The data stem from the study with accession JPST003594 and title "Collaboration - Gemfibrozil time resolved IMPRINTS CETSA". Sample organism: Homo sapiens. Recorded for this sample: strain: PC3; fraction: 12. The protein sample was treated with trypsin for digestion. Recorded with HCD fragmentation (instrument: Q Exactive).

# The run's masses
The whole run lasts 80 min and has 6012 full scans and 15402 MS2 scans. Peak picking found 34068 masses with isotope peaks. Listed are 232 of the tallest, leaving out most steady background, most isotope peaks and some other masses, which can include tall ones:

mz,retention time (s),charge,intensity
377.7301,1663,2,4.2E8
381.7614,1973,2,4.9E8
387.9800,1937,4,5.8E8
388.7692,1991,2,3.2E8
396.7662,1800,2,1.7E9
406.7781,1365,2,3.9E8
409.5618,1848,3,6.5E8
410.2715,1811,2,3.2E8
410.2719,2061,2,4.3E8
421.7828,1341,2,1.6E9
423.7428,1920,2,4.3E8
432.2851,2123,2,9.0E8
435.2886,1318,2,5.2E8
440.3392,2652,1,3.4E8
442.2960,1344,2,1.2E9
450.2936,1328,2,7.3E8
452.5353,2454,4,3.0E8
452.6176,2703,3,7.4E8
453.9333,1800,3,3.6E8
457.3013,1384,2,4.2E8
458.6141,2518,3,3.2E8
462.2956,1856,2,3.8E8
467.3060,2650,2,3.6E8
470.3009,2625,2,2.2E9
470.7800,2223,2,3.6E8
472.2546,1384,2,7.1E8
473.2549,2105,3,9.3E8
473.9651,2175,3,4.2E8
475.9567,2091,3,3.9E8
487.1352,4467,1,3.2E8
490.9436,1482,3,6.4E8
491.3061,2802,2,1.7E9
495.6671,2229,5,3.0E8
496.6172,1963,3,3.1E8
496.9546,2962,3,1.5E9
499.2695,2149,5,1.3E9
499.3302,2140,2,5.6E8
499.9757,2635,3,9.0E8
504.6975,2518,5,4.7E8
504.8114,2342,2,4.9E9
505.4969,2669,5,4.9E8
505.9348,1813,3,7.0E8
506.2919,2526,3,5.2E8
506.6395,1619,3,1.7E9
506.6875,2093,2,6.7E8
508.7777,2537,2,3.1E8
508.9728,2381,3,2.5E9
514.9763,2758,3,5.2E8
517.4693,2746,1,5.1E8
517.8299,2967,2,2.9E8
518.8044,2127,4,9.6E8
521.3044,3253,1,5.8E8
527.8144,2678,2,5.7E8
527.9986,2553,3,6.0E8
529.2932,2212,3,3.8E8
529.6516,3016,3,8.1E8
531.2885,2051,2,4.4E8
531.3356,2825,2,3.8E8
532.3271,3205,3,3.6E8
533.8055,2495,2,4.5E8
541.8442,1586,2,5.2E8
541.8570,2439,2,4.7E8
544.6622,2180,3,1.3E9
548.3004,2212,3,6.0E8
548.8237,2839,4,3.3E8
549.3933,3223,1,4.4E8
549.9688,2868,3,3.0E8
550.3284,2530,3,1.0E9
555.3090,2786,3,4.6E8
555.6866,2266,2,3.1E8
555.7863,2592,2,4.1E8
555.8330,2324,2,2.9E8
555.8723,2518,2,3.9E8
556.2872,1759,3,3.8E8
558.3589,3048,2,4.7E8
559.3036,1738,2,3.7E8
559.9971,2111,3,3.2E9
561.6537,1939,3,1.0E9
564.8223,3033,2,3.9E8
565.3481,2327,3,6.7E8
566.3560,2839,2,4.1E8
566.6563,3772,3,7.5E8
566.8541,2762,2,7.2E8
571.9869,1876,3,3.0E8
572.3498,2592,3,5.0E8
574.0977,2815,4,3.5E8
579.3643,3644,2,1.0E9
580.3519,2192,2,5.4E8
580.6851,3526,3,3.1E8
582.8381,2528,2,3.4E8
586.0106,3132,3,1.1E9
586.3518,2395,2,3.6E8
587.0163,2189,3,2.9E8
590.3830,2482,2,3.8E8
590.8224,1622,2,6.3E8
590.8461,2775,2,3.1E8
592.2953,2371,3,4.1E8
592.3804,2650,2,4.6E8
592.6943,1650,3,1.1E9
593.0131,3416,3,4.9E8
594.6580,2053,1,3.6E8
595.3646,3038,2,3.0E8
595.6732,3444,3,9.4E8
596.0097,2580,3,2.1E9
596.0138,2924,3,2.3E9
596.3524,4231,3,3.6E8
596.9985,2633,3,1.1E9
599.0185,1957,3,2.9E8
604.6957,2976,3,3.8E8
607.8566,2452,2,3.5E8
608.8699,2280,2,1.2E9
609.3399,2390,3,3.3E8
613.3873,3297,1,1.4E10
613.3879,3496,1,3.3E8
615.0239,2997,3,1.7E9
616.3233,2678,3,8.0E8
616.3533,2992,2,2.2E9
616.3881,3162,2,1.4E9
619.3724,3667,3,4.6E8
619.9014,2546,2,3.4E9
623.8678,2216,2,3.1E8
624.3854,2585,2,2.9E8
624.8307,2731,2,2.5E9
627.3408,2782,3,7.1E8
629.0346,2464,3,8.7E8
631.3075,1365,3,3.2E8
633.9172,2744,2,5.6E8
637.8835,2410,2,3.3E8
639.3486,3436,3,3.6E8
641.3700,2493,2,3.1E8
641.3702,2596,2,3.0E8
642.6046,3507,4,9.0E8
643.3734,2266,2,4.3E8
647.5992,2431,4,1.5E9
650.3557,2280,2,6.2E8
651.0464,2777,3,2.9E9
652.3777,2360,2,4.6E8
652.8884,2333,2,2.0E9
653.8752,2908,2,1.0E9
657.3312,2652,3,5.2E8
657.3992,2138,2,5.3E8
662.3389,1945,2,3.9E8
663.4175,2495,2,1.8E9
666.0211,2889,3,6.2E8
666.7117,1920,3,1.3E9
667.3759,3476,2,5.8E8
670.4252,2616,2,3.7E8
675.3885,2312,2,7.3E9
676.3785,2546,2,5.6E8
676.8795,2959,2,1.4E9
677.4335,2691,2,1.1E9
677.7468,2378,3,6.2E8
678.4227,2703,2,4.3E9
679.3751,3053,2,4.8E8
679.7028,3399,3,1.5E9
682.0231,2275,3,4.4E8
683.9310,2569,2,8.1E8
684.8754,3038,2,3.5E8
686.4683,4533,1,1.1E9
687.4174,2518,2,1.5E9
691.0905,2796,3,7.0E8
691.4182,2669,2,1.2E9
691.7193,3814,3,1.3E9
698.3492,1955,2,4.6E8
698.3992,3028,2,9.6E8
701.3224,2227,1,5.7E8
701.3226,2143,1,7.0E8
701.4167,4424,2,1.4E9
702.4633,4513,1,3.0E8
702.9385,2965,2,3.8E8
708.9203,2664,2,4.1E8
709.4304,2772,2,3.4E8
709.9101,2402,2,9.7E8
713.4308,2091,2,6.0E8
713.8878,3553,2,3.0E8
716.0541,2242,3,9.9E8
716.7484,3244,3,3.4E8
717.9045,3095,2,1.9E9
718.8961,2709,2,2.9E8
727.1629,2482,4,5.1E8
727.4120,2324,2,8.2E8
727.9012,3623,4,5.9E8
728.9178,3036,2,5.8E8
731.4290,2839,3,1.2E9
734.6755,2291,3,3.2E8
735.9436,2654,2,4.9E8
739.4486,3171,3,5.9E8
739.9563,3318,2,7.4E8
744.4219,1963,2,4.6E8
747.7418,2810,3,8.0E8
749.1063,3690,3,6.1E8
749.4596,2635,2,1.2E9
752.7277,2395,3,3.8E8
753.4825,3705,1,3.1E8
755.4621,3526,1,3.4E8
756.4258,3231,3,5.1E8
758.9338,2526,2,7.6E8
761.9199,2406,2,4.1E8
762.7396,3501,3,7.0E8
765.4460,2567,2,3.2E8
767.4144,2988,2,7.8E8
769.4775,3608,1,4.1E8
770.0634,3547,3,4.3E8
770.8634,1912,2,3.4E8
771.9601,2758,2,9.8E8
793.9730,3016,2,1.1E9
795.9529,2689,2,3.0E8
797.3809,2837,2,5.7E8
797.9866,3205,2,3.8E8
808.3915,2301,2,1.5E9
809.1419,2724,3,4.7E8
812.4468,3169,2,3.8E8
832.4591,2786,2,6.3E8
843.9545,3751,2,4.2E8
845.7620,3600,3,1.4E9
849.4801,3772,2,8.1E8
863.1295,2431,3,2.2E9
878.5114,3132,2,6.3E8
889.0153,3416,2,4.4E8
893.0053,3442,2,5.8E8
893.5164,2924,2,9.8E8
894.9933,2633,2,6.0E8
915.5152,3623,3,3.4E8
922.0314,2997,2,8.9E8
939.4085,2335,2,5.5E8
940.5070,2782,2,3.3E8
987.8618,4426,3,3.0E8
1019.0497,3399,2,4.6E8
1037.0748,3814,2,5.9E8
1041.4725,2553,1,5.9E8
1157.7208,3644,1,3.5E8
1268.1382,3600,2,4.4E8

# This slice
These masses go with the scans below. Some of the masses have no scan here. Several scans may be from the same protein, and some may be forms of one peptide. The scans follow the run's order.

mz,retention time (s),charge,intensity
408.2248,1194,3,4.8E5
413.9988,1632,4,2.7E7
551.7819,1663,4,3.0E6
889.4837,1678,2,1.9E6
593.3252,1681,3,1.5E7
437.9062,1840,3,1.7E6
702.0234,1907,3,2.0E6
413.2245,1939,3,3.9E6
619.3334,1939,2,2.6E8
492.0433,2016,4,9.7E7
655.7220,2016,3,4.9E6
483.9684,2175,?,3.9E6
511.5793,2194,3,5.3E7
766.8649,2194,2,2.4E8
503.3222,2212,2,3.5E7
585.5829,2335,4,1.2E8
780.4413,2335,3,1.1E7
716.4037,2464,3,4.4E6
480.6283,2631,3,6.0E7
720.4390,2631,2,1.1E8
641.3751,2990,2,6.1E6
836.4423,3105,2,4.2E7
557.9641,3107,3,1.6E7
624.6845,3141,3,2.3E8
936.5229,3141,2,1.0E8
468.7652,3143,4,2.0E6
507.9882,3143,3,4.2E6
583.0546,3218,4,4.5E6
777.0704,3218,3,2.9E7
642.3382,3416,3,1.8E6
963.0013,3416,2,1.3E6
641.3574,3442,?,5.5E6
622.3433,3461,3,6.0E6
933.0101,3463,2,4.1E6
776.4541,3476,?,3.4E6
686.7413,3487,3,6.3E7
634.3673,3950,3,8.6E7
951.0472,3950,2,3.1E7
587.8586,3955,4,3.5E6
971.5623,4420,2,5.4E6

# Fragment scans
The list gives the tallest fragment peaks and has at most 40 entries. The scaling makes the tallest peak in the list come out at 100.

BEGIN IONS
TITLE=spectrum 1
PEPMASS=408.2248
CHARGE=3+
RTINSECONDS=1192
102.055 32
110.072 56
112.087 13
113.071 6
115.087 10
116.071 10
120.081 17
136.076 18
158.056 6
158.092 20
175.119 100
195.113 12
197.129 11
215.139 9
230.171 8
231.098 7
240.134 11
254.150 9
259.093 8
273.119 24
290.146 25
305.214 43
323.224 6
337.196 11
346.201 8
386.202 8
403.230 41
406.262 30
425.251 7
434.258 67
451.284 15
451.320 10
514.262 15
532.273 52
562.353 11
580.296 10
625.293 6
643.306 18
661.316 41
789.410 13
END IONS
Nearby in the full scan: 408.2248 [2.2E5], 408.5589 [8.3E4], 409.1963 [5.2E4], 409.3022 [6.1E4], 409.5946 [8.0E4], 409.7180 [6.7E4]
Ions assigned:
a1 102.055
imm. R-NH3 112.087
y1-NH3 158.092
y1 175.119
internal EE-CO 231.098
internal EE 259.093
y2-NH3 273.119
y2 290.146
tag ion 305.214
b3-H2O^2 337.196
b3^2 346.201
y3-NH3 386.202
y3 403.230
y4-H2O 514.262
y4 532.273
b2 562.353
y5-H2O 643.306
y5 661.316
Best match: EK(+304.21)EELDR [very high, 99%]
Protein: Hsp90 co-chaperone Cdc37 (CDC37, Q16543)

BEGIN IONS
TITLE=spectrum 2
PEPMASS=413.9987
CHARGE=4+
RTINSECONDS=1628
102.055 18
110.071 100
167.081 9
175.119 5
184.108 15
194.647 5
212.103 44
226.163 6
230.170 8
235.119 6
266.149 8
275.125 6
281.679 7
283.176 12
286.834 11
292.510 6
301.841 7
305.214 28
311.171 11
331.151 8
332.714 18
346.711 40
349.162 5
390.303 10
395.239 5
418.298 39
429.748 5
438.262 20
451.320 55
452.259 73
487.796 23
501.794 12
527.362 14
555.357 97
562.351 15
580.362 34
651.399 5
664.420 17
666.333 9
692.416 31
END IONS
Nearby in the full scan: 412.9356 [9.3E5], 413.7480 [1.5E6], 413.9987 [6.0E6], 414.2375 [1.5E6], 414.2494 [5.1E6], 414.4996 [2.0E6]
Ions assigned:
imm. E 102.055
imm. H 110.071
internal PN-CO 184.108
internal PN 212.103
y1^2 226.163
internal HP 235.119
internal HH 275.125
y2-H2O^2 281.679
b5^3 301.841
tag ion 305.214
internal PNV 311.171
b3^2 346.711
internal HPN 349.162
a1 390.303
b4^2 395.239
b1 418.298
y1 451.320
b5^2 452.259
b6^2 501.794
a2 527.362
b2 555.357
y2-H2O 562.351
y2 580.362
y3 651.399
a3 664.420
b3 692.416
Best match: (+304.21)-IHHPNVAEK(+304.21) [very high, 99%]
Protein: Protease 1 (P15636, Achromobacter lyticus), a common contaminant

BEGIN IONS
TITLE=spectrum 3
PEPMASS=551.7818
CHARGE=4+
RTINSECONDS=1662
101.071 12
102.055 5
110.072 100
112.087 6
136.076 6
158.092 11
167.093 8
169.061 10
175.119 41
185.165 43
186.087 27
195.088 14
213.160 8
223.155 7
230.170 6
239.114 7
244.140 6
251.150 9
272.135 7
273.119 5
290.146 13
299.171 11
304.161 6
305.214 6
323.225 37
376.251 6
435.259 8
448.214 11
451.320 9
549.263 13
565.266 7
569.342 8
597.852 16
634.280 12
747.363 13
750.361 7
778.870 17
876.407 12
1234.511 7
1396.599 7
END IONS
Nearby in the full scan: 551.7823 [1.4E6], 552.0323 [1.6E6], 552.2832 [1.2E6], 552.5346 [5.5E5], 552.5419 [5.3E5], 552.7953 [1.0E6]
Ions assigned:
imm. Q 101.071
imm. H 110.072
imm. R-NH3 112.087
y1-NH3 158.092
y1 175.119
y2-H2O 272.135
y2-NH3 273.119
y2 290.146
internal LGQ 299.171
tag ion 305.214
y4 448.214
y5 549.263
y13-H2O 1234.511
Best match: (+304.21)-VLGQLHGGPSSC(+57.02)SATGTN(+0.98)R [low, 60%]; alternatively none of these [low, 40%]
Protein: Protease 1 (P15636, Achromobacter lyticus), a common contaminant, if the peptide is right

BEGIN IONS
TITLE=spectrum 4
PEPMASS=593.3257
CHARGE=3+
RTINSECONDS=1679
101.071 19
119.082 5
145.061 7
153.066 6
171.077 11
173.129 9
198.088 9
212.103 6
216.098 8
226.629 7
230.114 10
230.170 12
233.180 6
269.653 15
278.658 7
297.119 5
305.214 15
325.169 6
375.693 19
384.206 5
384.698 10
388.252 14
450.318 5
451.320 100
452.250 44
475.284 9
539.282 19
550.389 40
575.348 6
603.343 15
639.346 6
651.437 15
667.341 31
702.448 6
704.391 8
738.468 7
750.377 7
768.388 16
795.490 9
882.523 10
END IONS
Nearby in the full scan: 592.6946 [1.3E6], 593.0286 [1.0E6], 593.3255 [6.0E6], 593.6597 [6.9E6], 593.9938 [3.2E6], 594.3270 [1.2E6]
Ions assigned:
imm. Q 101.071
internal SG 145.061
internal SQ-H2O 198.088
internal QT-H2O 212.103
internal SQ 216.098
internal QT 230.114
tag ion 305.214
y1 451.320
b1 452.250
b2-CH4SO 475.284
b2 539.282
y2 550.389
b3-CH4SO 603.343
a3 639.346
y3 651.437
b3 667.341
b4-CH4SO 704.391
y4 738.468
b4-H2O 750.377
b4 768.388
y5 795.490
y6 882.523
Best match: (+304.21)-M(+15.99)SQTQSGSTVK(+304.21) [very high, 99%]
Protein: Protease 1 (P15636, Achromobacter lyticus), a common contaminant

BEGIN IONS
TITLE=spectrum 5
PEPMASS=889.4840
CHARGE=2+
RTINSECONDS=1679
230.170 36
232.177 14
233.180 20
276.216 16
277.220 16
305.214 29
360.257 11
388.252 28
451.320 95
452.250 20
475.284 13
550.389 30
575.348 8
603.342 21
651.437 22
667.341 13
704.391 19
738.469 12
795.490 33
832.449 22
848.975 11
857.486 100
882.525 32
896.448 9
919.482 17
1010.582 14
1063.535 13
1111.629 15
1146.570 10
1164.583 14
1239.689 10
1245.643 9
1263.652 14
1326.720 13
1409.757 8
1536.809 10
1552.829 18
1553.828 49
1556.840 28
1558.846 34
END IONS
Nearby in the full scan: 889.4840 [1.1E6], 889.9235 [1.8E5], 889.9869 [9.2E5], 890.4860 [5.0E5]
Same neutral mass as scan 4, at another charge and at about the same time. The peaks in common include scan 4's b1, b3, y1, y2, y3, y4, y5 and y6.
Ions assigned:
tag ion 305.214
y1 451.320
b1 452.250
b2-CH4SO 475.284
y2 550.389
b3-CH4SO 603.342
y3 651.437
b3 667.341
b4-CH4SO 704.391
y4 738.469
y5 795.490
b5-CH4SO 832.449
parent-CH4SO^2 857.486
y6 882.525
b5 896.448
b6-CH4SO 919.482
y7 1010.582
b8-CH4SO 1063.535
y8 1111.629
b9-CH4SO 1164.583
y9 1239.689
b10-CH4SO 1263.652
y10 1326.720
Best match: (+304.21)-M(+15.99)SQTQSGSTVK(+304.21) [very high, 99%]
Protein: Protease 1 (P15636, Achromobacter lyticus), a common contaminant

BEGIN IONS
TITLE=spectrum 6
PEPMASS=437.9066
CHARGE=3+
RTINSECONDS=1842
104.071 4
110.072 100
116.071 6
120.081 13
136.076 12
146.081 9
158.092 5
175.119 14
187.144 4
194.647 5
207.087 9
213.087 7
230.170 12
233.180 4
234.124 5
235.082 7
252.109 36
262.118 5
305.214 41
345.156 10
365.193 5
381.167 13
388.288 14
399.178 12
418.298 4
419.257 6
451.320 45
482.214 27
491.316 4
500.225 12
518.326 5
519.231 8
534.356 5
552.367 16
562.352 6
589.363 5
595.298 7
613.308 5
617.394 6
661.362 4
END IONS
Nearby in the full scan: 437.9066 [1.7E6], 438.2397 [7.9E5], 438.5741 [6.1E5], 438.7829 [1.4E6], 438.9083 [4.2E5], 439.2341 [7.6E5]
Ions assigned:
imm. H 110.072
imm. F 120.081
internal NF-CO 234.124
b2-NH3 235.082
b2 252.109
internal NF 262.118
tag ion 305.214
b3-H2O 381.167
b3 399.178
y1 451.320
b4-H2O 482.214
b4 500.225
y2-H2O 534.356
y2 552.367
b5-H2O 595.298
b5 613.308
Best match: HNFTIM(+15.99)TK(+304.21) [very high, 99%]
Protein: Calcium-binding protein 39 (CAB39, Q9Y376)

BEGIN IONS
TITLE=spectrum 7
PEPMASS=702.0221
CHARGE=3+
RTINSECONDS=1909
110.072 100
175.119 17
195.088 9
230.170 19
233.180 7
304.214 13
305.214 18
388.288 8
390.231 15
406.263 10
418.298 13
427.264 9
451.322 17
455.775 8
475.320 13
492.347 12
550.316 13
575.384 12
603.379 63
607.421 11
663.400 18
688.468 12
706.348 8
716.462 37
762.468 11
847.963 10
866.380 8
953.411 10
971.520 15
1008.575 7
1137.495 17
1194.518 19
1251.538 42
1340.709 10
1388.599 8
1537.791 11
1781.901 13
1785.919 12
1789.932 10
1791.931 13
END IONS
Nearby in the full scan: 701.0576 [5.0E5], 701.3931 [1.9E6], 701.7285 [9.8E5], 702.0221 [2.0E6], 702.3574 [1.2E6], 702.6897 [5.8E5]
Ions assigned:
imm. H 110.072
y1 175.119
internal HG 195.088
tag ion 305.214
b1 418.298
b5^2 427.264
b6^2 455.775
b2 475.320
a3 575.384
b3 603.379
a4 688.468
y7 706.348
b4 716.462
y8 866.380
y9 953.411
y11 1137.495
y12 1194.518
y13 1251.538
y14 1388.599
Best match: (+304.21)-LGQLHGGPSSC(+57.02)SATGTNR [very high, 99%]
Protein: Protease 1 (P15636, Achromobacter lyticus), a common contaminant

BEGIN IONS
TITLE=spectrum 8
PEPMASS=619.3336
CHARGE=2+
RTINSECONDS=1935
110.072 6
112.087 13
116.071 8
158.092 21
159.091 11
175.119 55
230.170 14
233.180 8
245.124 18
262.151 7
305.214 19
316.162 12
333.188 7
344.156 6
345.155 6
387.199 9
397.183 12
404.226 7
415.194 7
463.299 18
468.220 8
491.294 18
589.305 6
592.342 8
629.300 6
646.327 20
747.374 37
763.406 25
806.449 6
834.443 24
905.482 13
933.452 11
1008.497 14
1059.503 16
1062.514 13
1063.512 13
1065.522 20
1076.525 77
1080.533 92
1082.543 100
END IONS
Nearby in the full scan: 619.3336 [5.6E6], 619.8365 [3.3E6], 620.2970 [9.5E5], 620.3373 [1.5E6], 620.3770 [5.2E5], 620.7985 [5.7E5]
Ions assigned:
imm. R-NH3 112.087
y1-NH3 158.092
imm. W 159.091
y1 175.119
y2-NH3 245.124
y2 262.151
tag ion 305.214
y3-NH3 316.162
y3 333.188
y4-NH3 387.199
y4 404.226
a1 463.299
b1 491.294
y7 589.305
b2 592.342
y8-NH3 629.300
y8 646.327
y9 747.374
b5 763.406
a6 806.449
b6 834.443
b7 905.482
Best match: (+304.21)-WTGGGAAASR [very high, 99%]
Protein: Protease 1 (P15636, Achromobacter lyticus), a common contaminant

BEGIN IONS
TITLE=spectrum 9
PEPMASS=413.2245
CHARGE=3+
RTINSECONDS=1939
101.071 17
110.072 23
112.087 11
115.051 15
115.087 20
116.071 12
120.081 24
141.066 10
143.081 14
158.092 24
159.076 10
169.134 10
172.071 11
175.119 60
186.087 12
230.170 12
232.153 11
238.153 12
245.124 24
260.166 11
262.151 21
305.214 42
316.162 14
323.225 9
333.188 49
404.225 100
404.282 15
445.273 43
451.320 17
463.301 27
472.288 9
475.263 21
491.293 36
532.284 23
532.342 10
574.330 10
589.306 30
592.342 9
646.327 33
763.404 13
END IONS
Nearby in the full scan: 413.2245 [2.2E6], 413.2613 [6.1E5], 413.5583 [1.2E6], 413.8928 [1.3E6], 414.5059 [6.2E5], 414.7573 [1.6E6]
The same neutral mass as scan 8, in a different charge state and at about the same time. Recurring here: scan 8's b2, b5, y1, y2, y3, y4, y7 and y8.
Ions assigned:
imm. R-NH3 112.087
internal GG 115.051
internal AA-CO 115.087
internal TG-H2O 141.066
internal AA 143.081
y1-NH3 158.092
internal TG 159.076
internal GGG 172.071
y1 175.119
internal GGA 186.087
y2-NH3 245.124
y2 262.151
tag ion 305.214
y3-NH3 316.162
y3 333.188
y4 404.225
a1 463.301
y5 475.263
b1 491.293
y6 532.284
b2-H2O 574.330
y7 589.306
b2 592.342
y8 646.327
b5 763.404
Best match: (+304.21)-WTGGGAAASR [very high, 99%]
Protein: Protease 1 (P15636, Achromobacter lyticus), a common contaminant

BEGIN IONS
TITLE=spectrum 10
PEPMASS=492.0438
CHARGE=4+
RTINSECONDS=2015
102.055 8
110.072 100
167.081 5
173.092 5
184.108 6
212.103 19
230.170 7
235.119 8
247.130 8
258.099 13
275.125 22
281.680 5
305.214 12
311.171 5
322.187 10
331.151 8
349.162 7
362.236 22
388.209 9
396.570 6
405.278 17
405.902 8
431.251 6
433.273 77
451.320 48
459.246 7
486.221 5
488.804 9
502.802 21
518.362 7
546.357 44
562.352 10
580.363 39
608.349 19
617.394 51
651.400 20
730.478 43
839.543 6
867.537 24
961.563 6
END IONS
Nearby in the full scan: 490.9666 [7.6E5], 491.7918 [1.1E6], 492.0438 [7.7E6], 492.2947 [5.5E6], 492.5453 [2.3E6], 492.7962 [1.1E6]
Compared with scan 2, the neutral mass is about 312.18 Da heavier. Recurring here: that scan's y1, y2 and y3. Shifted by that mass, divided by the ion's charge: scan 2's b1 to 730.478 (b5 here), b2 to 867.537 (b6 here), b3^2 to 502.802 (b7^2 here), b5^2 to 608.349 (b9^2 here), b5^3 to 405.902 (b9^3 here).
Ions assigned:
imm. E 102.055
imm. H 110.072
internal PN-CO 184.108
internal PN 212.103
internal HP 235.119
internal HH-CO 247.130
internal HH 275.125
y2-H2O^2 281.680
tag ion 305.214
internal PNV 311.171
internal AIH 322.187
internal HPN 349.162
b1 362.236
internal IHH 388.209
a2 405.278
b9^3 405.902
b2 433.273
y1 451.320
internal AIHH 459.246
internal HHPN 486.221
b7^2 502.802
a3 518.362
b3 546.357
y2-H2O 562.352
y2 580.363
b9^2 608.349
b4 617.394
y3 651.400
b5 730.478
a6 839.543
b6 867.537
y6 961.563
Best match: (+304.21)-GAIAIHHPNVAEK(+304.21) [very high, 99%]
Protein: Protease 1 (P15636, Achromobacter lyticus), a common contaminant

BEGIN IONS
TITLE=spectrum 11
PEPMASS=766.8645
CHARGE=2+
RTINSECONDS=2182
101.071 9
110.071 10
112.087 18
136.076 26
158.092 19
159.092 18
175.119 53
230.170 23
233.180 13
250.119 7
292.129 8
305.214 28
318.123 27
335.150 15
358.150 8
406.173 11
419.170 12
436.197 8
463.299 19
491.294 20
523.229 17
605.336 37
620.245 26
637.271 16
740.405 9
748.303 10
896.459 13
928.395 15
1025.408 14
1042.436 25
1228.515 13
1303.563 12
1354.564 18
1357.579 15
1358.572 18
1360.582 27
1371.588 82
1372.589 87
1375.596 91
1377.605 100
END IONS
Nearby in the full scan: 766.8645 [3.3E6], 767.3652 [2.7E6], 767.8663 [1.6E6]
Ions assigned:
imm. Q 101.071
imm. R-NH3 112.087
imm. Y 136.076
y1-NH3 158.092
imm. W 159.092
y1 175.119
tag ion 305.214
y2-NH3 318.123
y2 335.150
internal NYQ 406.173
y3-NH3 419.170
y3 436.197
a1 463.299
b1 491.294
y4 523.229
b2 605.336
y5-NH3 620.245
y5 637.271
a3 740.405
y6-NH3 748.303
b4 896.459
y7 928.395
y8-NH3 1025.408
y8 1042.436
Best match: (+304.21)-WNYQNSTC(+57.02)R [very high, 99%]
Protein: Protease 1 (P15636, Achromobacter lyticus), a common contaminant

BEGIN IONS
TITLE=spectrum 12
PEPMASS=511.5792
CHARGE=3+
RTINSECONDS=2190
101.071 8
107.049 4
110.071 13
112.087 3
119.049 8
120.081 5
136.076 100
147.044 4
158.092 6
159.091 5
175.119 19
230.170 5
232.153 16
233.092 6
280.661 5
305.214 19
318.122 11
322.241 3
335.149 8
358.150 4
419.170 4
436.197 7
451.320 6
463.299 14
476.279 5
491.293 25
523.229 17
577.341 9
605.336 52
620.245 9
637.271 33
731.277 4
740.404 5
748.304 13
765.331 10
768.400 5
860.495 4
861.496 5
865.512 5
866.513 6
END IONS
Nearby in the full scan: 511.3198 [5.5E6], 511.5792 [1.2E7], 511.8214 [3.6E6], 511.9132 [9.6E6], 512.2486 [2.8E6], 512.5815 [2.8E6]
Same neutral mass as scan 11, in a different charge state and at about the same time. The peaks in common include scan 11's b1, b2, y1, y2, y3, y4 and y5.
Ions assigned:
imm. Q 101.071
imm. R-NH3 112.087
imm. Y 136.076
y1-NH3 158.092
imm. W 159.091
y1 175.119
tag ion 305.214
y2-NH3 318.122
y2 335.149
y3-NH3 419.170
y3 436.197
a1 463.299
b1 491.293
y4 523.229
a2 577.341
b2 605.336
y5-NH3 620.245
y5 637.271
a3 740.404
y6-NH3 748.304
y6 765.331
b3 768.400
Best match: (+304.21)-WNYQNSTC(+57.02)R [very high, 99%]
Protein: Protease 1 (P15636, Achromobacter lyticus), a common contaminant

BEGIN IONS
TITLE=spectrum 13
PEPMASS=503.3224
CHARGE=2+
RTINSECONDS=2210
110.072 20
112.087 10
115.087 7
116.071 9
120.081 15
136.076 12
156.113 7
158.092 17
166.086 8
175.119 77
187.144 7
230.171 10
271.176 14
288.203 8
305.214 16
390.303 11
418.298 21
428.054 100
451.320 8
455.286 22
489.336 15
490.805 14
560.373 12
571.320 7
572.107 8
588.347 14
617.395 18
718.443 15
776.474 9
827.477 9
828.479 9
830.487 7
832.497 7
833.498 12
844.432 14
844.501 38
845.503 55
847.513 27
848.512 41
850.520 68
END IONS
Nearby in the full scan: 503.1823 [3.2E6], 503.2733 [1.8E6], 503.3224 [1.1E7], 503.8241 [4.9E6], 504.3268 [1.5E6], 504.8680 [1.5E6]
Ions assigned:
imm. R-NH3 112.087
y1-NH3 158.092
y1 175.119
y2-NH3 271.176
y2 288.203
tag ion 305.214
a1 390.303
b1 418.298
b2 489.336
b3 560.373
y6-NH3 571.320
y6 588.347
b4 617.395
b5 718.443
Best match: (+304.21)-IAAGTLR [very high, 99%]
Protein: Diphthine methyl ester synthase (DPH5, Q9H2P9)

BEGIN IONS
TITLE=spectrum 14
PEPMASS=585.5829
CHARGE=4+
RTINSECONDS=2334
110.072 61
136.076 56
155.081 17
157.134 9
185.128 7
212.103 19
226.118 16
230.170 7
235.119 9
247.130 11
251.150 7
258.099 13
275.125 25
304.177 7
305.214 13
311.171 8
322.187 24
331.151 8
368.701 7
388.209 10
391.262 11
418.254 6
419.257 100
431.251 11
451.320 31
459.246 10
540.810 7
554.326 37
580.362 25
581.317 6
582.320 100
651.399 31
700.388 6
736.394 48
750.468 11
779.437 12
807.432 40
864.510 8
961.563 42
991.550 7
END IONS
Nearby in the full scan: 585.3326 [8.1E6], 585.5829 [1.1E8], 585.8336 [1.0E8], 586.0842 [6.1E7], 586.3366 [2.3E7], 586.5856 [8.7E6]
Against scan 10, the neutral mass is about 374.16 Da heavier. Recurring here: scan 10's y1, y2, y3 and y6. Shifted by that mass: scan 10's b1 to 736.394 (b4 here), b2 to 807.432 (b5 here), b4 to 991.550 (b7 here).
Ions assigned:
imm. H 110.072
imm. Y 136.076
internal PG 155.081
internal AI-CO 157.134
internal AI 185.128
internal PN 212.103
internal PGA 226.118
internal HP 235.119
internal HH-CO 247.130
internal IH 251.150
internal HH 275.125
tag ion 305.214
internal PNV 311.171
internal AIH 322.187
internal IHH 388.209
a1 391.262
b1 419.257
y1 451.320
internal AIHH 459.246
y7-H2O^2 540.810
y13^3 554.326
y2 580.362
b2 582.320
y3 651.399
b4 736.394
y4 750.468
a5 779.437
b5 807.432
y5 864.510
y6 961.563
b7 991.550
Best match: (+304.21)-NYPGAIAIHHPNVAEK(+304.21) [very high, 99%]
Protein: Protease 1 (P15636, Achromobacter lyticus), a common contaminant

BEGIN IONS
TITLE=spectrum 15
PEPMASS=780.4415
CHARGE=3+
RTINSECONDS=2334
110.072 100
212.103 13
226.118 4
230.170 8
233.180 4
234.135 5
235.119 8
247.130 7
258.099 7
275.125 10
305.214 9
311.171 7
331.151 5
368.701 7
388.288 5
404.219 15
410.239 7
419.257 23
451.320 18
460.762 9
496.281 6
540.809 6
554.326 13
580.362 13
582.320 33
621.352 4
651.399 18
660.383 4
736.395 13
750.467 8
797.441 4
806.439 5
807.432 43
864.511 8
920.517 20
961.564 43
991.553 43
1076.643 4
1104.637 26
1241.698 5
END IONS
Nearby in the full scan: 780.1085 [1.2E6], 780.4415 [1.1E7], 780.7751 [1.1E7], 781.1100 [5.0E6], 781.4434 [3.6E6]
The same neutral mass as scan 14, in a different charge state and at about the same time. Shared peaks include scan 14's b5, b7, y1, y2, y3, y4, y5 and y6.
Ions assigned:
imm. H 110.072
internal PN 212.103
internal PGA 226.118
internal HP 235.119
internal HH-CO 247.130
internal HH 275.125
tag ion 305.214
internal PNV 311.171
internal PGAIA 410.239
b1 419.257
y1 451.320
y7-H2O^2 540.809
a2 554.326
y2 580.362
b2 582.320
b9^2 621.352
y3 651.399
b4 736.395
y4 750.467
b5 807.432
y5 864.511
b6 920.517
y6 961.564
b7 991.553
a8 1076.643
b8 1104.637
b9 1241.698
Best match: (+304.21)-NYPGAIAIHHPNVAEK(+304.21) [very high, 99%]
Protein: Protease 1 (P15636, Achromobacter lyticus), a common contaminant

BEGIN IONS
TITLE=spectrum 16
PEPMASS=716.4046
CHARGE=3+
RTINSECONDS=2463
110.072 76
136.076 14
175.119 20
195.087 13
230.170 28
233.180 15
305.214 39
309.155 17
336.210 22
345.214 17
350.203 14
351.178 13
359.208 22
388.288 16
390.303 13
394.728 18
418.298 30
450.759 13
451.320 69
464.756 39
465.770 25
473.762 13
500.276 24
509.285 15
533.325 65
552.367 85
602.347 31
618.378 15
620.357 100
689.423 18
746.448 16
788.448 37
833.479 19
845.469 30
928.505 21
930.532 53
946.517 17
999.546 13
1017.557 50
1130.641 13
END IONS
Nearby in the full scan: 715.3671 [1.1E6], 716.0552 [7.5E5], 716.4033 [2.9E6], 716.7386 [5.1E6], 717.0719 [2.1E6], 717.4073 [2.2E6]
Ions assigned:
imm. H 110.072
internal GH 195.087
tag ion 305.214
y3-H2O^2 336.210
y3^2 345.214
a1 390.303
b1 418.298
y1 451.320
y6^2 465.770
y7-H2O^2 500.276
y7^2 509.285
b2 533.325
y2 552.367
b3-H2O 602.347
b3 620.357
y3 689.423
y4 746.448
b5 788.448
y5 833.479
b6 845.469
b7-H2O 928.505
y6 930.532
b7 946.517
b8-H2O 999.546
b8 1017.557
b9 1130.641
Best match: (+304.21)-LDSPAGTALSPSGHTK(+304.21) [very high, 99%]
Protein: Pyrroline-5-carboxylate reductase 1, mitochondrial (PYCR1, P32322)

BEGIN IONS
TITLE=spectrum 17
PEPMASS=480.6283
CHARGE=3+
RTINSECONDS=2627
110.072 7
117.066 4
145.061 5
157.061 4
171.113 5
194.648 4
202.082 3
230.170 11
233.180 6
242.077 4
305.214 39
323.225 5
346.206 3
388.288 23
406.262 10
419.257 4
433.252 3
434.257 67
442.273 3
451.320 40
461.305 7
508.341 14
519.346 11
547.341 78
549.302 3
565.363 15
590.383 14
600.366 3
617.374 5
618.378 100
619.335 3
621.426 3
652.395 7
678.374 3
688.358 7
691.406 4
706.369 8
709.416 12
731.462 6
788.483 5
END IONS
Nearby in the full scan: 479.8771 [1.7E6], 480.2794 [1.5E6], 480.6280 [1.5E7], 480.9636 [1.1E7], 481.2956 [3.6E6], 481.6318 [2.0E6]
Ions assigned:
internal GS-CO 117.066
internal GS 145.061
internal LG 171.113
internal SN 202.082
tag ion 305.214
y4-H2O^2 346.206
a1 406.262
b1 434.257
y1 451.320
a2 519.346
b2 547.341
y2 565.363
a3 590.383
b3-H2O 600.366
b3 618.378
y3 652.395
y4-H2O 691.406
y4 709.416
b4 731.462
b5 788.483
Best match: (+304.21)-ELALGSNK(+304.21) [very high, 99%]
Protein: Ribonuclease inhibitor (RNH1, P13489)

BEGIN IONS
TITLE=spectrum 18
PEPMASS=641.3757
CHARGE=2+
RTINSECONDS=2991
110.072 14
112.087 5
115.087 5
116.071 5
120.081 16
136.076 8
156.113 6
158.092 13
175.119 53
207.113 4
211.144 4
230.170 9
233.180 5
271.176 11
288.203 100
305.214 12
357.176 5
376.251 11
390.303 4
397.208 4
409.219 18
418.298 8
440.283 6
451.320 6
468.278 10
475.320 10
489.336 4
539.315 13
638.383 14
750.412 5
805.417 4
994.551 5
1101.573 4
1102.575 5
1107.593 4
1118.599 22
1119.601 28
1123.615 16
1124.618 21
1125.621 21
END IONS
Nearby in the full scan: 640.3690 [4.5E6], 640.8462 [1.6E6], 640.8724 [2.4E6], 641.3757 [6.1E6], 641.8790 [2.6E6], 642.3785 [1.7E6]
Ions assigned:
imm. R-NH3 112.087
imm. Y 136.076
y1-NH3 158.092
y1 175.119
y2-NH3 271.176
y2 288.203
tag ion 305.214
internal IGAD 357.176
a1 440.283
b1 468.278
b2 539.315
b3 638.383
b7 994.551
Best match: (+304.21)-YAVIGADLR [very high, 99%]
Protein: Leucine carboxyl methyltransferase 1 (LCMT1, Q9UIC8)

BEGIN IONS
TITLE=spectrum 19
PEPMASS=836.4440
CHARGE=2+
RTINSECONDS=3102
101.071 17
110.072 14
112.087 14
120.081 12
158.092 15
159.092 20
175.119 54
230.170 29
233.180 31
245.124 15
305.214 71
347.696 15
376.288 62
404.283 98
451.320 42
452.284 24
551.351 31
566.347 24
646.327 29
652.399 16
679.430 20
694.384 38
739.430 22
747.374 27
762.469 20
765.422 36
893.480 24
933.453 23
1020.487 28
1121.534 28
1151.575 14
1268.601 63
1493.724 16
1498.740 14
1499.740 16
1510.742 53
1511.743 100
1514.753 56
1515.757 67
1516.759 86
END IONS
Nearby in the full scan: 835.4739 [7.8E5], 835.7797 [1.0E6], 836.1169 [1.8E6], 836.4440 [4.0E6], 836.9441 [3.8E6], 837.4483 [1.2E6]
Against scan 8, this peptide measures about 434.22 Da heavier. Recurring here: that scan's y1, y8 and y9.
Ions assigned:
imm. R-NH3 112.087
imm. F 120.081
y1-NH3 158.092
imm. W 159.092
y1 175.119
y2-NH3 245.124
tag ion 305.214
a1 376.288
b1 404.283
b2 551.351
y8 646.327
b3 652.399
b4 739.430
y9 747.374
y10 933.453
y11 1020.487
y12 1121.534
y13 1268.601
Best match: (+304.21)-VFTSWTGGGAAASR [very high, 99%]
Protein: Protease 1 (P15636, Achromobacter lyticus), a common contaminant

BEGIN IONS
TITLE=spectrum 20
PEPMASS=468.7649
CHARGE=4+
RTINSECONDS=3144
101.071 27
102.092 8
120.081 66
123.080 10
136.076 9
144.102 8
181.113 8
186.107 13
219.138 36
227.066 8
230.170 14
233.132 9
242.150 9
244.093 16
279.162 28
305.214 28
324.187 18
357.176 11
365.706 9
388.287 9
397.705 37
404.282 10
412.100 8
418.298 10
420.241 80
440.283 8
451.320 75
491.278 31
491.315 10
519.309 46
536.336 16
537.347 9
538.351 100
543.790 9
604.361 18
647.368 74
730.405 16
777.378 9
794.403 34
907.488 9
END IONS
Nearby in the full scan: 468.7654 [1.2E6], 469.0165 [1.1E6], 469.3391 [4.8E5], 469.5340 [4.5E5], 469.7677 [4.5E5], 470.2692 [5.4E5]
Ions assigned:
imm. Q 101.071
internal LQ 242.150
internal QD 244.093
tag ion 305.214
internal LQD 357.176
b1 420.241
y1 451.320
a2 491.315
b2 519.309
y2 538.351
b3 647.368
b4-CH4SO 730.405
b4-NH3 777.378
b4 794.403
b5 907.488
Best match: (+304.21)-DVQM(+15.99)LQDAISK(+304.21) [very high, 99%]
Protein: Hsp90 co-chaperone Cdc37 (CDC37, Q16543)

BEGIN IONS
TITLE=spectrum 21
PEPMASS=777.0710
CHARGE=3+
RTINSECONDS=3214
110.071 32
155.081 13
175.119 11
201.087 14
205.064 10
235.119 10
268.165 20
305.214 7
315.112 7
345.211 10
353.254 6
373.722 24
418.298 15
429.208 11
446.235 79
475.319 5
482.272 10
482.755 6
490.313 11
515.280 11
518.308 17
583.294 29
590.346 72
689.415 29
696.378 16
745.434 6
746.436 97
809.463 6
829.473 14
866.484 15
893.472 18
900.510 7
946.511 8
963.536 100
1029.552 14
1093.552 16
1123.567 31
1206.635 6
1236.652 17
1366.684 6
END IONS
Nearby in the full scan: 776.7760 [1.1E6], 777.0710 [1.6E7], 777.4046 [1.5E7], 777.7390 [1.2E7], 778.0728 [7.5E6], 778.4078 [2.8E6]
Ions assigned:
imm. H 110.071
internal PG 155.081
y1 175.119
internal AE 201.087
internal GM(+15.99) 205.064
internal HP 235.119
internal PGL 268.165
tag ion 305.214
internal C(+57.02)PG 315.112
b1 418.298
y4-NH3 429.208
y4 446.235
b2 475.319
y9^2 482.272
internal PGLLH 518.308
y5 583.294
b3 590.346
b4 689.415
y6 696.378
b5 746.436
y7 809.463
b6-CH4SO 829.473
y8 866.484
b6 893.472
b7-CH4SO 900.510
y9 963.536
b8-CH4SO 1029.552
b8 1093.552
y10 1123.567
b9 1206.635
y11 1236.652
Best match: (+304.21)-LGDVGM(+15.99)AELC(+57.02)PGLLHPSSR [very high, 99%]
Protein: Ribonuclease inhibitor (RNH1, P13489)

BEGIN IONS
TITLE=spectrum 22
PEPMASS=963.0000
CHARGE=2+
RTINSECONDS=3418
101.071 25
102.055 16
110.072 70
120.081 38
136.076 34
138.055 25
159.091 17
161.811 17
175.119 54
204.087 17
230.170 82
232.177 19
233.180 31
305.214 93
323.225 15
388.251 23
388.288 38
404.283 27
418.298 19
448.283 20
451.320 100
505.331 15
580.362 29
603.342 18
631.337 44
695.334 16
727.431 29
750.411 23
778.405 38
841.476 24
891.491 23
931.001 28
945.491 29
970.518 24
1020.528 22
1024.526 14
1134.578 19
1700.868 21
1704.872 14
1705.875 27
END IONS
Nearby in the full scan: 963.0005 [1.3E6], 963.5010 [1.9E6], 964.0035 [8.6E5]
Ions assigned:
imm. E 102.055
imm. F 120.081
tag ion 305.214
y1 451.320
y2 580.362
b3-CH4SO 631.337
b3 695.334
y3 727.431
b4-CH4SO 778.405
y4 841.476
b5-CH4SO 891.491
parent-CH4SO^2 931.001
y5 970.518
b6-CH4SO 1020.528
b7-CH4SO 1134.578
Best match: (+304.21)-M(+15.99)NEFLENFEK(+304.21) [very high, 99%]
Protein: Protein NipSnap homolog 3A (NIPSNAP3A, Q9UFN0)

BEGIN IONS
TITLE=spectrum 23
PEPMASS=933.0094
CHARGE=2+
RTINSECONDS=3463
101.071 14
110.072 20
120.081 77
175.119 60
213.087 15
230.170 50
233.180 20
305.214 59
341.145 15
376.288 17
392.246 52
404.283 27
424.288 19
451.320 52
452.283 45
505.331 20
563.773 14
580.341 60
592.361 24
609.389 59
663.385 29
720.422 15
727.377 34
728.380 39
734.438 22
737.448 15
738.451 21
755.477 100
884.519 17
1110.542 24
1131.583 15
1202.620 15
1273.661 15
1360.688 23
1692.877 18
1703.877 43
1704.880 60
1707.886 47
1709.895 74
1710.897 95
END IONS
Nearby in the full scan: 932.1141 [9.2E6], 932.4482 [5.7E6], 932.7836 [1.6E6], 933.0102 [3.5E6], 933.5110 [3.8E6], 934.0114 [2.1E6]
Ions assigned:
y1 175.119
tag ion 305.214
b1 392.246
b2 505.331
b3 592.361
y14-H2O^2 728.380
b5 734.438
y7-NH3 738.451
y7 755.477
y8 884.519
b8 1110.542
y10 1131.583
y11 1202.620
y12 1273.661
y13 1360.688
Best match: (+304.21)-SLSAASC(+57.02)EPLASVLR [very high, 99%]
Protein: Ribonuclease inhibitor (RNH1, P13489)

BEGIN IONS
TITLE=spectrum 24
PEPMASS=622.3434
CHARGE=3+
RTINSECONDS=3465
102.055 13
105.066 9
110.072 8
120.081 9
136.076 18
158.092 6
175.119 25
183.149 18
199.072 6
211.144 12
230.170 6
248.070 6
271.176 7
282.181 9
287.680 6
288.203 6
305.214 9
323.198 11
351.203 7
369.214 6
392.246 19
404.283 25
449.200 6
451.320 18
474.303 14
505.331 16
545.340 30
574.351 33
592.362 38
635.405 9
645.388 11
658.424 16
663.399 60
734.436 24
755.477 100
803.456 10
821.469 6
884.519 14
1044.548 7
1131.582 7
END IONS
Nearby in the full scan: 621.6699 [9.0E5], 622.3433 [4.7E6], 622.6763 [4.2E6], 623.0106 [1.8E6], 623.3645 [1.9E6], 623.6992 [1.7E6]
The same neutral mass as scan 23, in a different charge state and at about the same time. Recurring here: that scan's b1, b2, b3, b5, y1, y7, y8 and y10.
Ions assigned:
imm. E 102.055
y1-NH3 158.092
y1 175.119
internal PL-CO 183.149
internal PL 211.144
internal SC(+57.02) 248.070
y2-NH3 271.176
internal PLA 282.181
y2 288.203
tag ion 305.214
internal PLAS 369.214
b1 392.246
y4 474.303
b2 505.331
y5 545.340
b3-H2O 574.351
b3 592.362
a4 635.405
b4-H2O 645.388
y6 658.424
b4 663.399
b5 734.436
y7 755.477
b6-H2O 803.456
b6 821.469
y8 884.519
y9 1044.548
y10 1131.582
Best match: (+304.21)-SLSAASC(+57.02)EPLASVLR [very high, 99%]
Protein: Ribonuclease inhibitor (RNH1, P13489)

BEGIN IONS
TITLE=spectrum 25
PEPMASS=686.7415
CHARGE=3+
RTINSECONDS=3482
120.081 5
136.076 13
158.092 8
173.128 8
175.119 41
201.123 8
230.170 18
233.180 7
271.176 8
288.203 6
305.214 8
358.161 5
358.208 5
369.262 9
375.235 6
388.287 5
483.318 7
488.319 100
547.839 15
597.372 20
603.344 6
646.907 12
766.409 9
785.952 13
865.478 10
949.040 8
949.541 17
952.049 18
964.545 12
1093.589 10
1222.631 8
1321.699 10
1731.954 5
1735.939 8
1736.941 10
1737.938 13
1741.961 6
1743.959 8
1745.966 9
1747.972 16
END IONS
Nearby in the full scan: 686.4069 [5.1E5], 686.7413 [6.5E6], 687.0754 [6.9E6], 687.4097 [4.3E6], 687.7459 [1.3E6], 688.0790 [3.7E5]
Ions assigned:
imm. Y 136.076
y1-NH3 158.092
internal LS-CO 173.128
y1 175.119
internal LS 201.123
y2-NH3 271.176
y2 288.203
tag ion 305.214
internal VEE 358.161
y3-NH3 358.208
b1^2 369.262
y3 375.235
b3^2 483.318
y4 488.319
b4^2 547.839
b5^2 597.372
y5 603.344
b6^2 646.907
y6 766.409
b8^2 785.952
y7 865.478
y8 964.545
y9 1093.589
y10 1222.631
y11 1321.699
Best match: (+304.21)-K(+304.21)VEEVVYDLSIR [very high, 99%]
Protein: Translin (TSN, Q15631)

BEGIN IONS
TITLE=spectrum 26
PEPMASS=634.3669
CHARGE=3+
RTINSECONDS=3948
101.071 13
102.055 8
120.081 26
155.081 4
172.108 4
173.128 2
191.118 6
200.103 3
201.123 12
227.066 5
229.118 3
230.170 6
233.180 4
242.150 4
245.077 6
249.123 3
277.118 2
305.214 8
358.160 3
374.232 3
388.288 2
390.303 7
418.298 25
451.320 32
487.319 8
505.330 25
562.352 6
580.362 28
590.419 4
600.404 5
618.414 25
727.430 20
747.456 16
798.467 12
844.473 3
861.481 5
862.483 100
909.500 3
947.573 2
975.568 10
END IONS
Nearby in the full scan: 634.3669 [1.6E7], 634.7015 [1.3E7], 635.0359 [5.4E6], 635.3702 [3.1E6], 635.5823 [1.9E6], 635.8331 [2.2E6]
Ions assigned:
imm. Q 101.071
imm. E 102.055
imm. F 120.081
internal QA-CO 172.108
internal SL-CO 173.128
internal QA 200.103
internal SL 201.123
internal ED-H2O 227.066
internal DI 229.118
internal IQ 242.150
internal ED 245.077
internal FE-CO 249.123
internal FE 277.118
tag ion 305.214
internal LED 358.160
a1 390.303
b1 418.298
y1 451.320
b2-H2O 487.319
b2 505.330
y2-H2O 562.352
y2 580.362
a3 590.419
b3-H2O 600.404
b3 618.414
y3 727.430
b4 747.456
y4 798.467
b5-H2O 844.473
b5 862.483
y5-NH3 909.500
a6 947.573
b6 975.568
Best match: (+304.21)-ISLEDIQAFEK(+304.21) [very high, 99%]
Protein: DnaJ homolog subfamily C member 9 (DNAJC9, Q8WXX5)

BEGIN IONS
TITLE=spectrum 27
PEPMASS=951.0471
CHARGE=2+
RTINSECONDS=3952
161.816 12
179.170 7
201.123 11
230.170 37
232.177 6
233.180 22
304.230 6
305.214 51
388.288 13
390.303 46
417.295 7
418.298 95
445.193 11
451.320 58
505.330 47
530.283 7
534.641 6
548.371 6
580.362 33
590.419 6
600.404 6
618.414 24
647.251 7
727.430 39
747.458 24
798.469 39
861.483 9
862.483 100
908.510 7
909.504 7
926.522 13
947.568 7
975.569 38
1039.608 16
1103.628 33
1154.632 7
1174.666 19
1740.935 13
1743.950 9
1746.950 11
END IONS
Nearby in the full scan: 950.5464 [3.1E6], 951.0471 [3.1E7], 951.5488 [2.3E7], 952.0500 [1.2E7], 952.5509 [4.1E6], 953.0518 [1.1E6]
Same neutral mass as scan 26, at another charge and at about the same time. The peaks in common include that scan's b3, b4, b5, b6, y1, y2, y3 and y4.
Ions assigned:
internal SL 201.123
tag ion 305.214
a1 390.303
b1 418.298
internal SLED 445.193
y1 451.320
b2 505.330
y2 580.362
a3 590.419
b3-H2O 600.404
b3 618.414
y3 727.430
b4 747.458
y4 798.469
b5 862.483
y5-H2O 908.510
y5-NH3 909.504
y5 926.522
a6 947.568
b6 975.569
y6 1039.608
b7 1103.628
y7 1154.632
b8 1174.666
Best match: (+304.21)-ISLEDIQAFEK(+304.21) [very high, 99%]
Protein: DnaJ homolog subfamily C member 9 (DNAJC9, Q8WXX5)

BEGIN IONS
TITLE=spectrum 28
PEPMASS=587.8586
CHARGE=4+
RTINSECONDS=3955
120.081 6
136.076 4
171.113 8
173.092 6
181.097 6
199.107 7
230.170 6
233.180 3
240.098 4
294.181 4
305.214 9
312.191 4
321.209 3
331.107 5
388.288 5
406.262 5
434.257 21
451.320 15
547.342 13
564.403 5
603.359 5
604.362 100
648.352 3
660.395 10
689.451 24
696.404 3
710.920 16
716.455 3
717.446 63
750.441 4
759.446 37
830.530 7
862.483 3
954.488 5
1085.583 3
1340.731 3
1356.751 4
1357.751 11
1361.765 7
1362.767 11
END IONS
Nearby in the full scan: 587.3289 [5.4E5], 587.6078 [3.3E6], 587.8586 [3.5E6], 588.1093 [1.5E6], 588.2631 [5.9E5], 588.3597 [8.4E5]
Ions assigned:
internal LG 171.113
internal PT-H2O 181.097
internal PT 199.107
internal IPT-H2O 294.181
tag ion 305.214
internal IPT 312.191
a1 406.262
b1 434.257
y1 451.320
b2 547.342
y2 564.403
b3 604.362
y8^2 660.395
a4 689.451
internal PTIIRD 696.404
y9^2 710.920
b4 717.446
y10-H2O^2 750.441
y10^2 759.446
b5 830.530
Best match: (+304.21)-ELGIIPTIIRDEELK(+304.21) as its M+1 isotope [very high, 99%]
Protein: Probable aminopeptidase NPEPL1 (NPEPL1, Q8NDH3)

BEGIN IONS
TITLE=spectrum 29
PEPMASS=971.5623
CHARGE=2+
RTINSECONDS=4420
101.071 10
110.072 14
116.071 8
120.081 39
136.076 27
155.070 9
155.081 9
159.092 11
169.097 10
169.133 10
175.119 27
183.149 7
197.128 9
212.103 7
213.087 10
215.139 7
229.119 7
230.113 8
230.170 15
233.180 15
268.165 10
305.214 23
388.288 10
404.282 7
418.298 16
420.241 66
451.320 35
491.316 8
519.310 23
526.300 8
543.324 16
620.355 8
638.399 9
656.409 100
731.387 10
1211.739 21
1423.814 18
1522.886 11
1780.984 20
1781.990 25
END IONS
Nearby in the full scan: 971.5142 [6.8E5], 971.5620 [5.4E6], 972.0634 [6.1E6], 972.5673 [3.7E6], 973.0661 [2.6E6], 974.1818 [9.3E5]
Ions assigned:
internal PG 155.081
internal VP-CO 169.133
y1 175.119
internal VP 197.128
internal PD 213.087
internal LT 215.139
internal DL 229.119
internal LPG 268.165
tag ion 305.214
b1 420.241
a2 491.316
b2 519.310
y5-NH3 526.300
y5 543.324
y6-H2O 638.399
y6 656.409
b4 731.387
y11 1211.739
y13 1423.814
y14 1522.886
Best match: (+304.21)-DVPDLTLIDLPGITR [high, 90%]
Protein: Interferon-induced GTP-binding protein Mx1 (MX1, P20591)

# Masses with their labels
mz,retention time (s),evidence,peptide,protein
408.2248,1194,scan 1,EK(+304.21)EELDR,CDC37
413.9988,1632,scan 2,(+304.21)-IHHPNVAEK(+304.21),"Protease 1 (P15636) of Achromobacter lyticus, a contaminant"
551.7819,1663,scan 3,(+304.21)-VLGQLHGGPSSC(+57.02)SATGTN(+0.98)R (uncertain),"Protease 1 (P15636) of Achromobacter lyticus, a contaminant, if the peptide is right"
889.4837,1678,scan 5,(+304.21)-M(+15.99)SQTQSGSTVK(+304.21),"Protease 1 (P15636) of Achromobacter lyticus, a contaminant"
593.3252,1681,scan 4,(+304.21)-M(+15.99)SQTQSGSTVK(+304.21),"Protease 1 (P15636) of Achromobacter lyticus, a contaminant"
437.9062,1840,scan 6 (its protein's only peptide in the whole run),HNFTIM(+15.99)TK(+304.21),CAB39 (rests on one peptide)
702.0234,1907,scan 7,(+304.21)-LGQLHGGPSSC(+57.02)SATGTNR,"Protease 1 (P15636) of Achromobacter lyticus, a contaminant"
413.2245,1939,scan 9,(+304.21)-WTGGGAAASR,"Protease 1 (P15636) of Achromobacter lyticus, a contaminant"
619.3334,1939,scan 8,(+304.21)-WTGGGAAASR,"Protease 1 (P15636) of Achromobacter lyticus, a contaminant"
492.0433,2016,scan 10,(+304.21)-GAIAIHHPNVAEK(+304.21),"Protease 1 (P15636) of Achromobacter lyticus, a contaminant"
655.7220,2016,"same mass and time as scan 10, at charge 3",(+304.21)-GAIAIHHPNVAEK(+304.21),"Protease 1 (P15636) of Achromobacter lyticus, a contaminant"
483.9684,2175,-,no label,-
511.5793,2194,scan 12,(+304.21)-WNYQNSTC(+57.02)R,"Protease 1 (P15636) of Achromobacter lyticus, a contaminant"
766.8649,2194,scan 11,(+304.21)-WNYQNSTC(+57.02)R,"Protease 1 (P15636) of Achromobacter lyticus, a contaminant"
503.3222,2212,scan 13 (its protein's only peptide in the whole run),(+304.21)-IAAGTLR,DPH5 (rests on one peptide)
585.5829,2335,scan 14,(+304.21)-NYPGAIAIHHPNVAEK(+304.21),"Protease 1 (P15636) of Achromobacter lyticus, a contaminant"
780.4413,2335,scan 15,(+304.21)-NYPGAIAIHHPNVAEK(+304.21),"Protease 1 (P15636) of Achromobacter lyticus, a contaminant"
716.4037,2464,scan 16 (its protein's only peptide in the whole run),(+304.21)-LDSPAGTALSPSGHTK(+304.21),PYCR1 (rests on one peptide)
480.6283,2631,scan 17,(+304.21)-ELALGSNK(+304.21),RNH1
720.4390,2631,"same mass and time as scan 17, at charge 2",(+304.21)-ELALGSNK(+304.21),RNH1
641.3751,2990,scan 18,(+304.21)-YAVIGADLR,LCMT1
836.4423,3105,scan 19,(+304.21)-VFTSWTGGGAAASR,"Protease 1 (P15636) of Achromobacter lyticus, a contaminant"
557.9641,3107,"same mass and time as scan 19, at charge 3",(+304.21)-VFTSWTGGGAAASR,"Protease 1 (P15636) of Achromobacter lyticus, a contaminant"
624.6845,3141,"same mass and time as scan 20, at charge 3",(+304.21)-DVQM(+15.99)LQDAISK(+304.21),CDC37
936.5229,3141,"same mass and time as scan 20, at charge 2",(+304.21)-DVQM(+15.99)LQDAISK(+304.21),CDC37
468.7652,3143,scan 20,(+304.21)-DVQM(+15.99)LQDAISK(+304.21),CDC37
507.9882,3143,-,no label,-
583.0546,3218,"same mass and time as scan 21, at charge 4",(+304.21)-LGDVGM(+15.99)AELC(+57.02)PGLLHPSSR,RNH1
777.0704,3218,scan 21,(+304.21)-LGDVGM(+15.99)AELC(+57.02)PGLLHPSSR,RNH1
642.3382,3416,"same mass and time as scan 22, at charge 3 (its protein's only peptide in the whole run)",(+304.21)-M(+15.99)NEFLENFEK(+304.21),NIPSNAP3A (rests on one peptide)
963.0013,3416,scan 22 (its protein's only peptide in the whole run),(+304.21)-M(+15.99)NEFLENFEK(+304.21),NIPSNAP3A (rests on one peptide)
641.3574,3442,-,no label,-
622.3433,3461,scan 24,(+304.21)-SLSAASC(+57.02)EPLASVLR,RNH1
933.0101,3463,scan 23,(+304.21)-SLSAASC(+57.02)EPLASVLR,RNH1
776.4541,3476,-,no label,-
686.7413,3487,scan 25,(+304.21)-K(+304.21)VEEVVYDLSIR,TSN
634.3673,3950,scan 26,(+304.21)-ISLEDIQAFEK(+304.21),DNAJC9
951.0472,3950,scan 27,(+304.21)-ISLEDIQAFEK(+304.21),DNAJC9
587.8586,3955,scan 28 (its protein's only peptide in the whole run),(+304.21)-ELGIIPTIIRDEELK(+304.21) as its M+1 isotope,NPEPL1 (rests on one peptide)
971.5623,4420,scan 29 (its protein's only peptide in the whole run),(+304.21)-DVPDLTLIDLPGITR,MX1 (rests on one peptide)

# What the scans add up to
- Scans 1 and 20: 2 peptides of Hsp90 co-chaperone Cdc37 (CDC37, Q16543). These scans cover residues 46-52 and 313-323 of its 378 residues.
- Scans 2, 4, 5, 7, 8, 9, 10, 11, 12, 14, 15 and 19: 8 peptides of Protease 1 (P15636, Achromobacter lyticus), a common contaminant. These scans cover residues 278-286, 301-311, 345-360, 411-428 and 435-448 of its 653 residues. Scan 3 may belong here too.
- Scans 17, 21, 23 and 24: 3 peptides of Ribonuclease inhibitor (RNH1, P13489). These scans cover residues 153-167 and 231-257 of its 461 residues.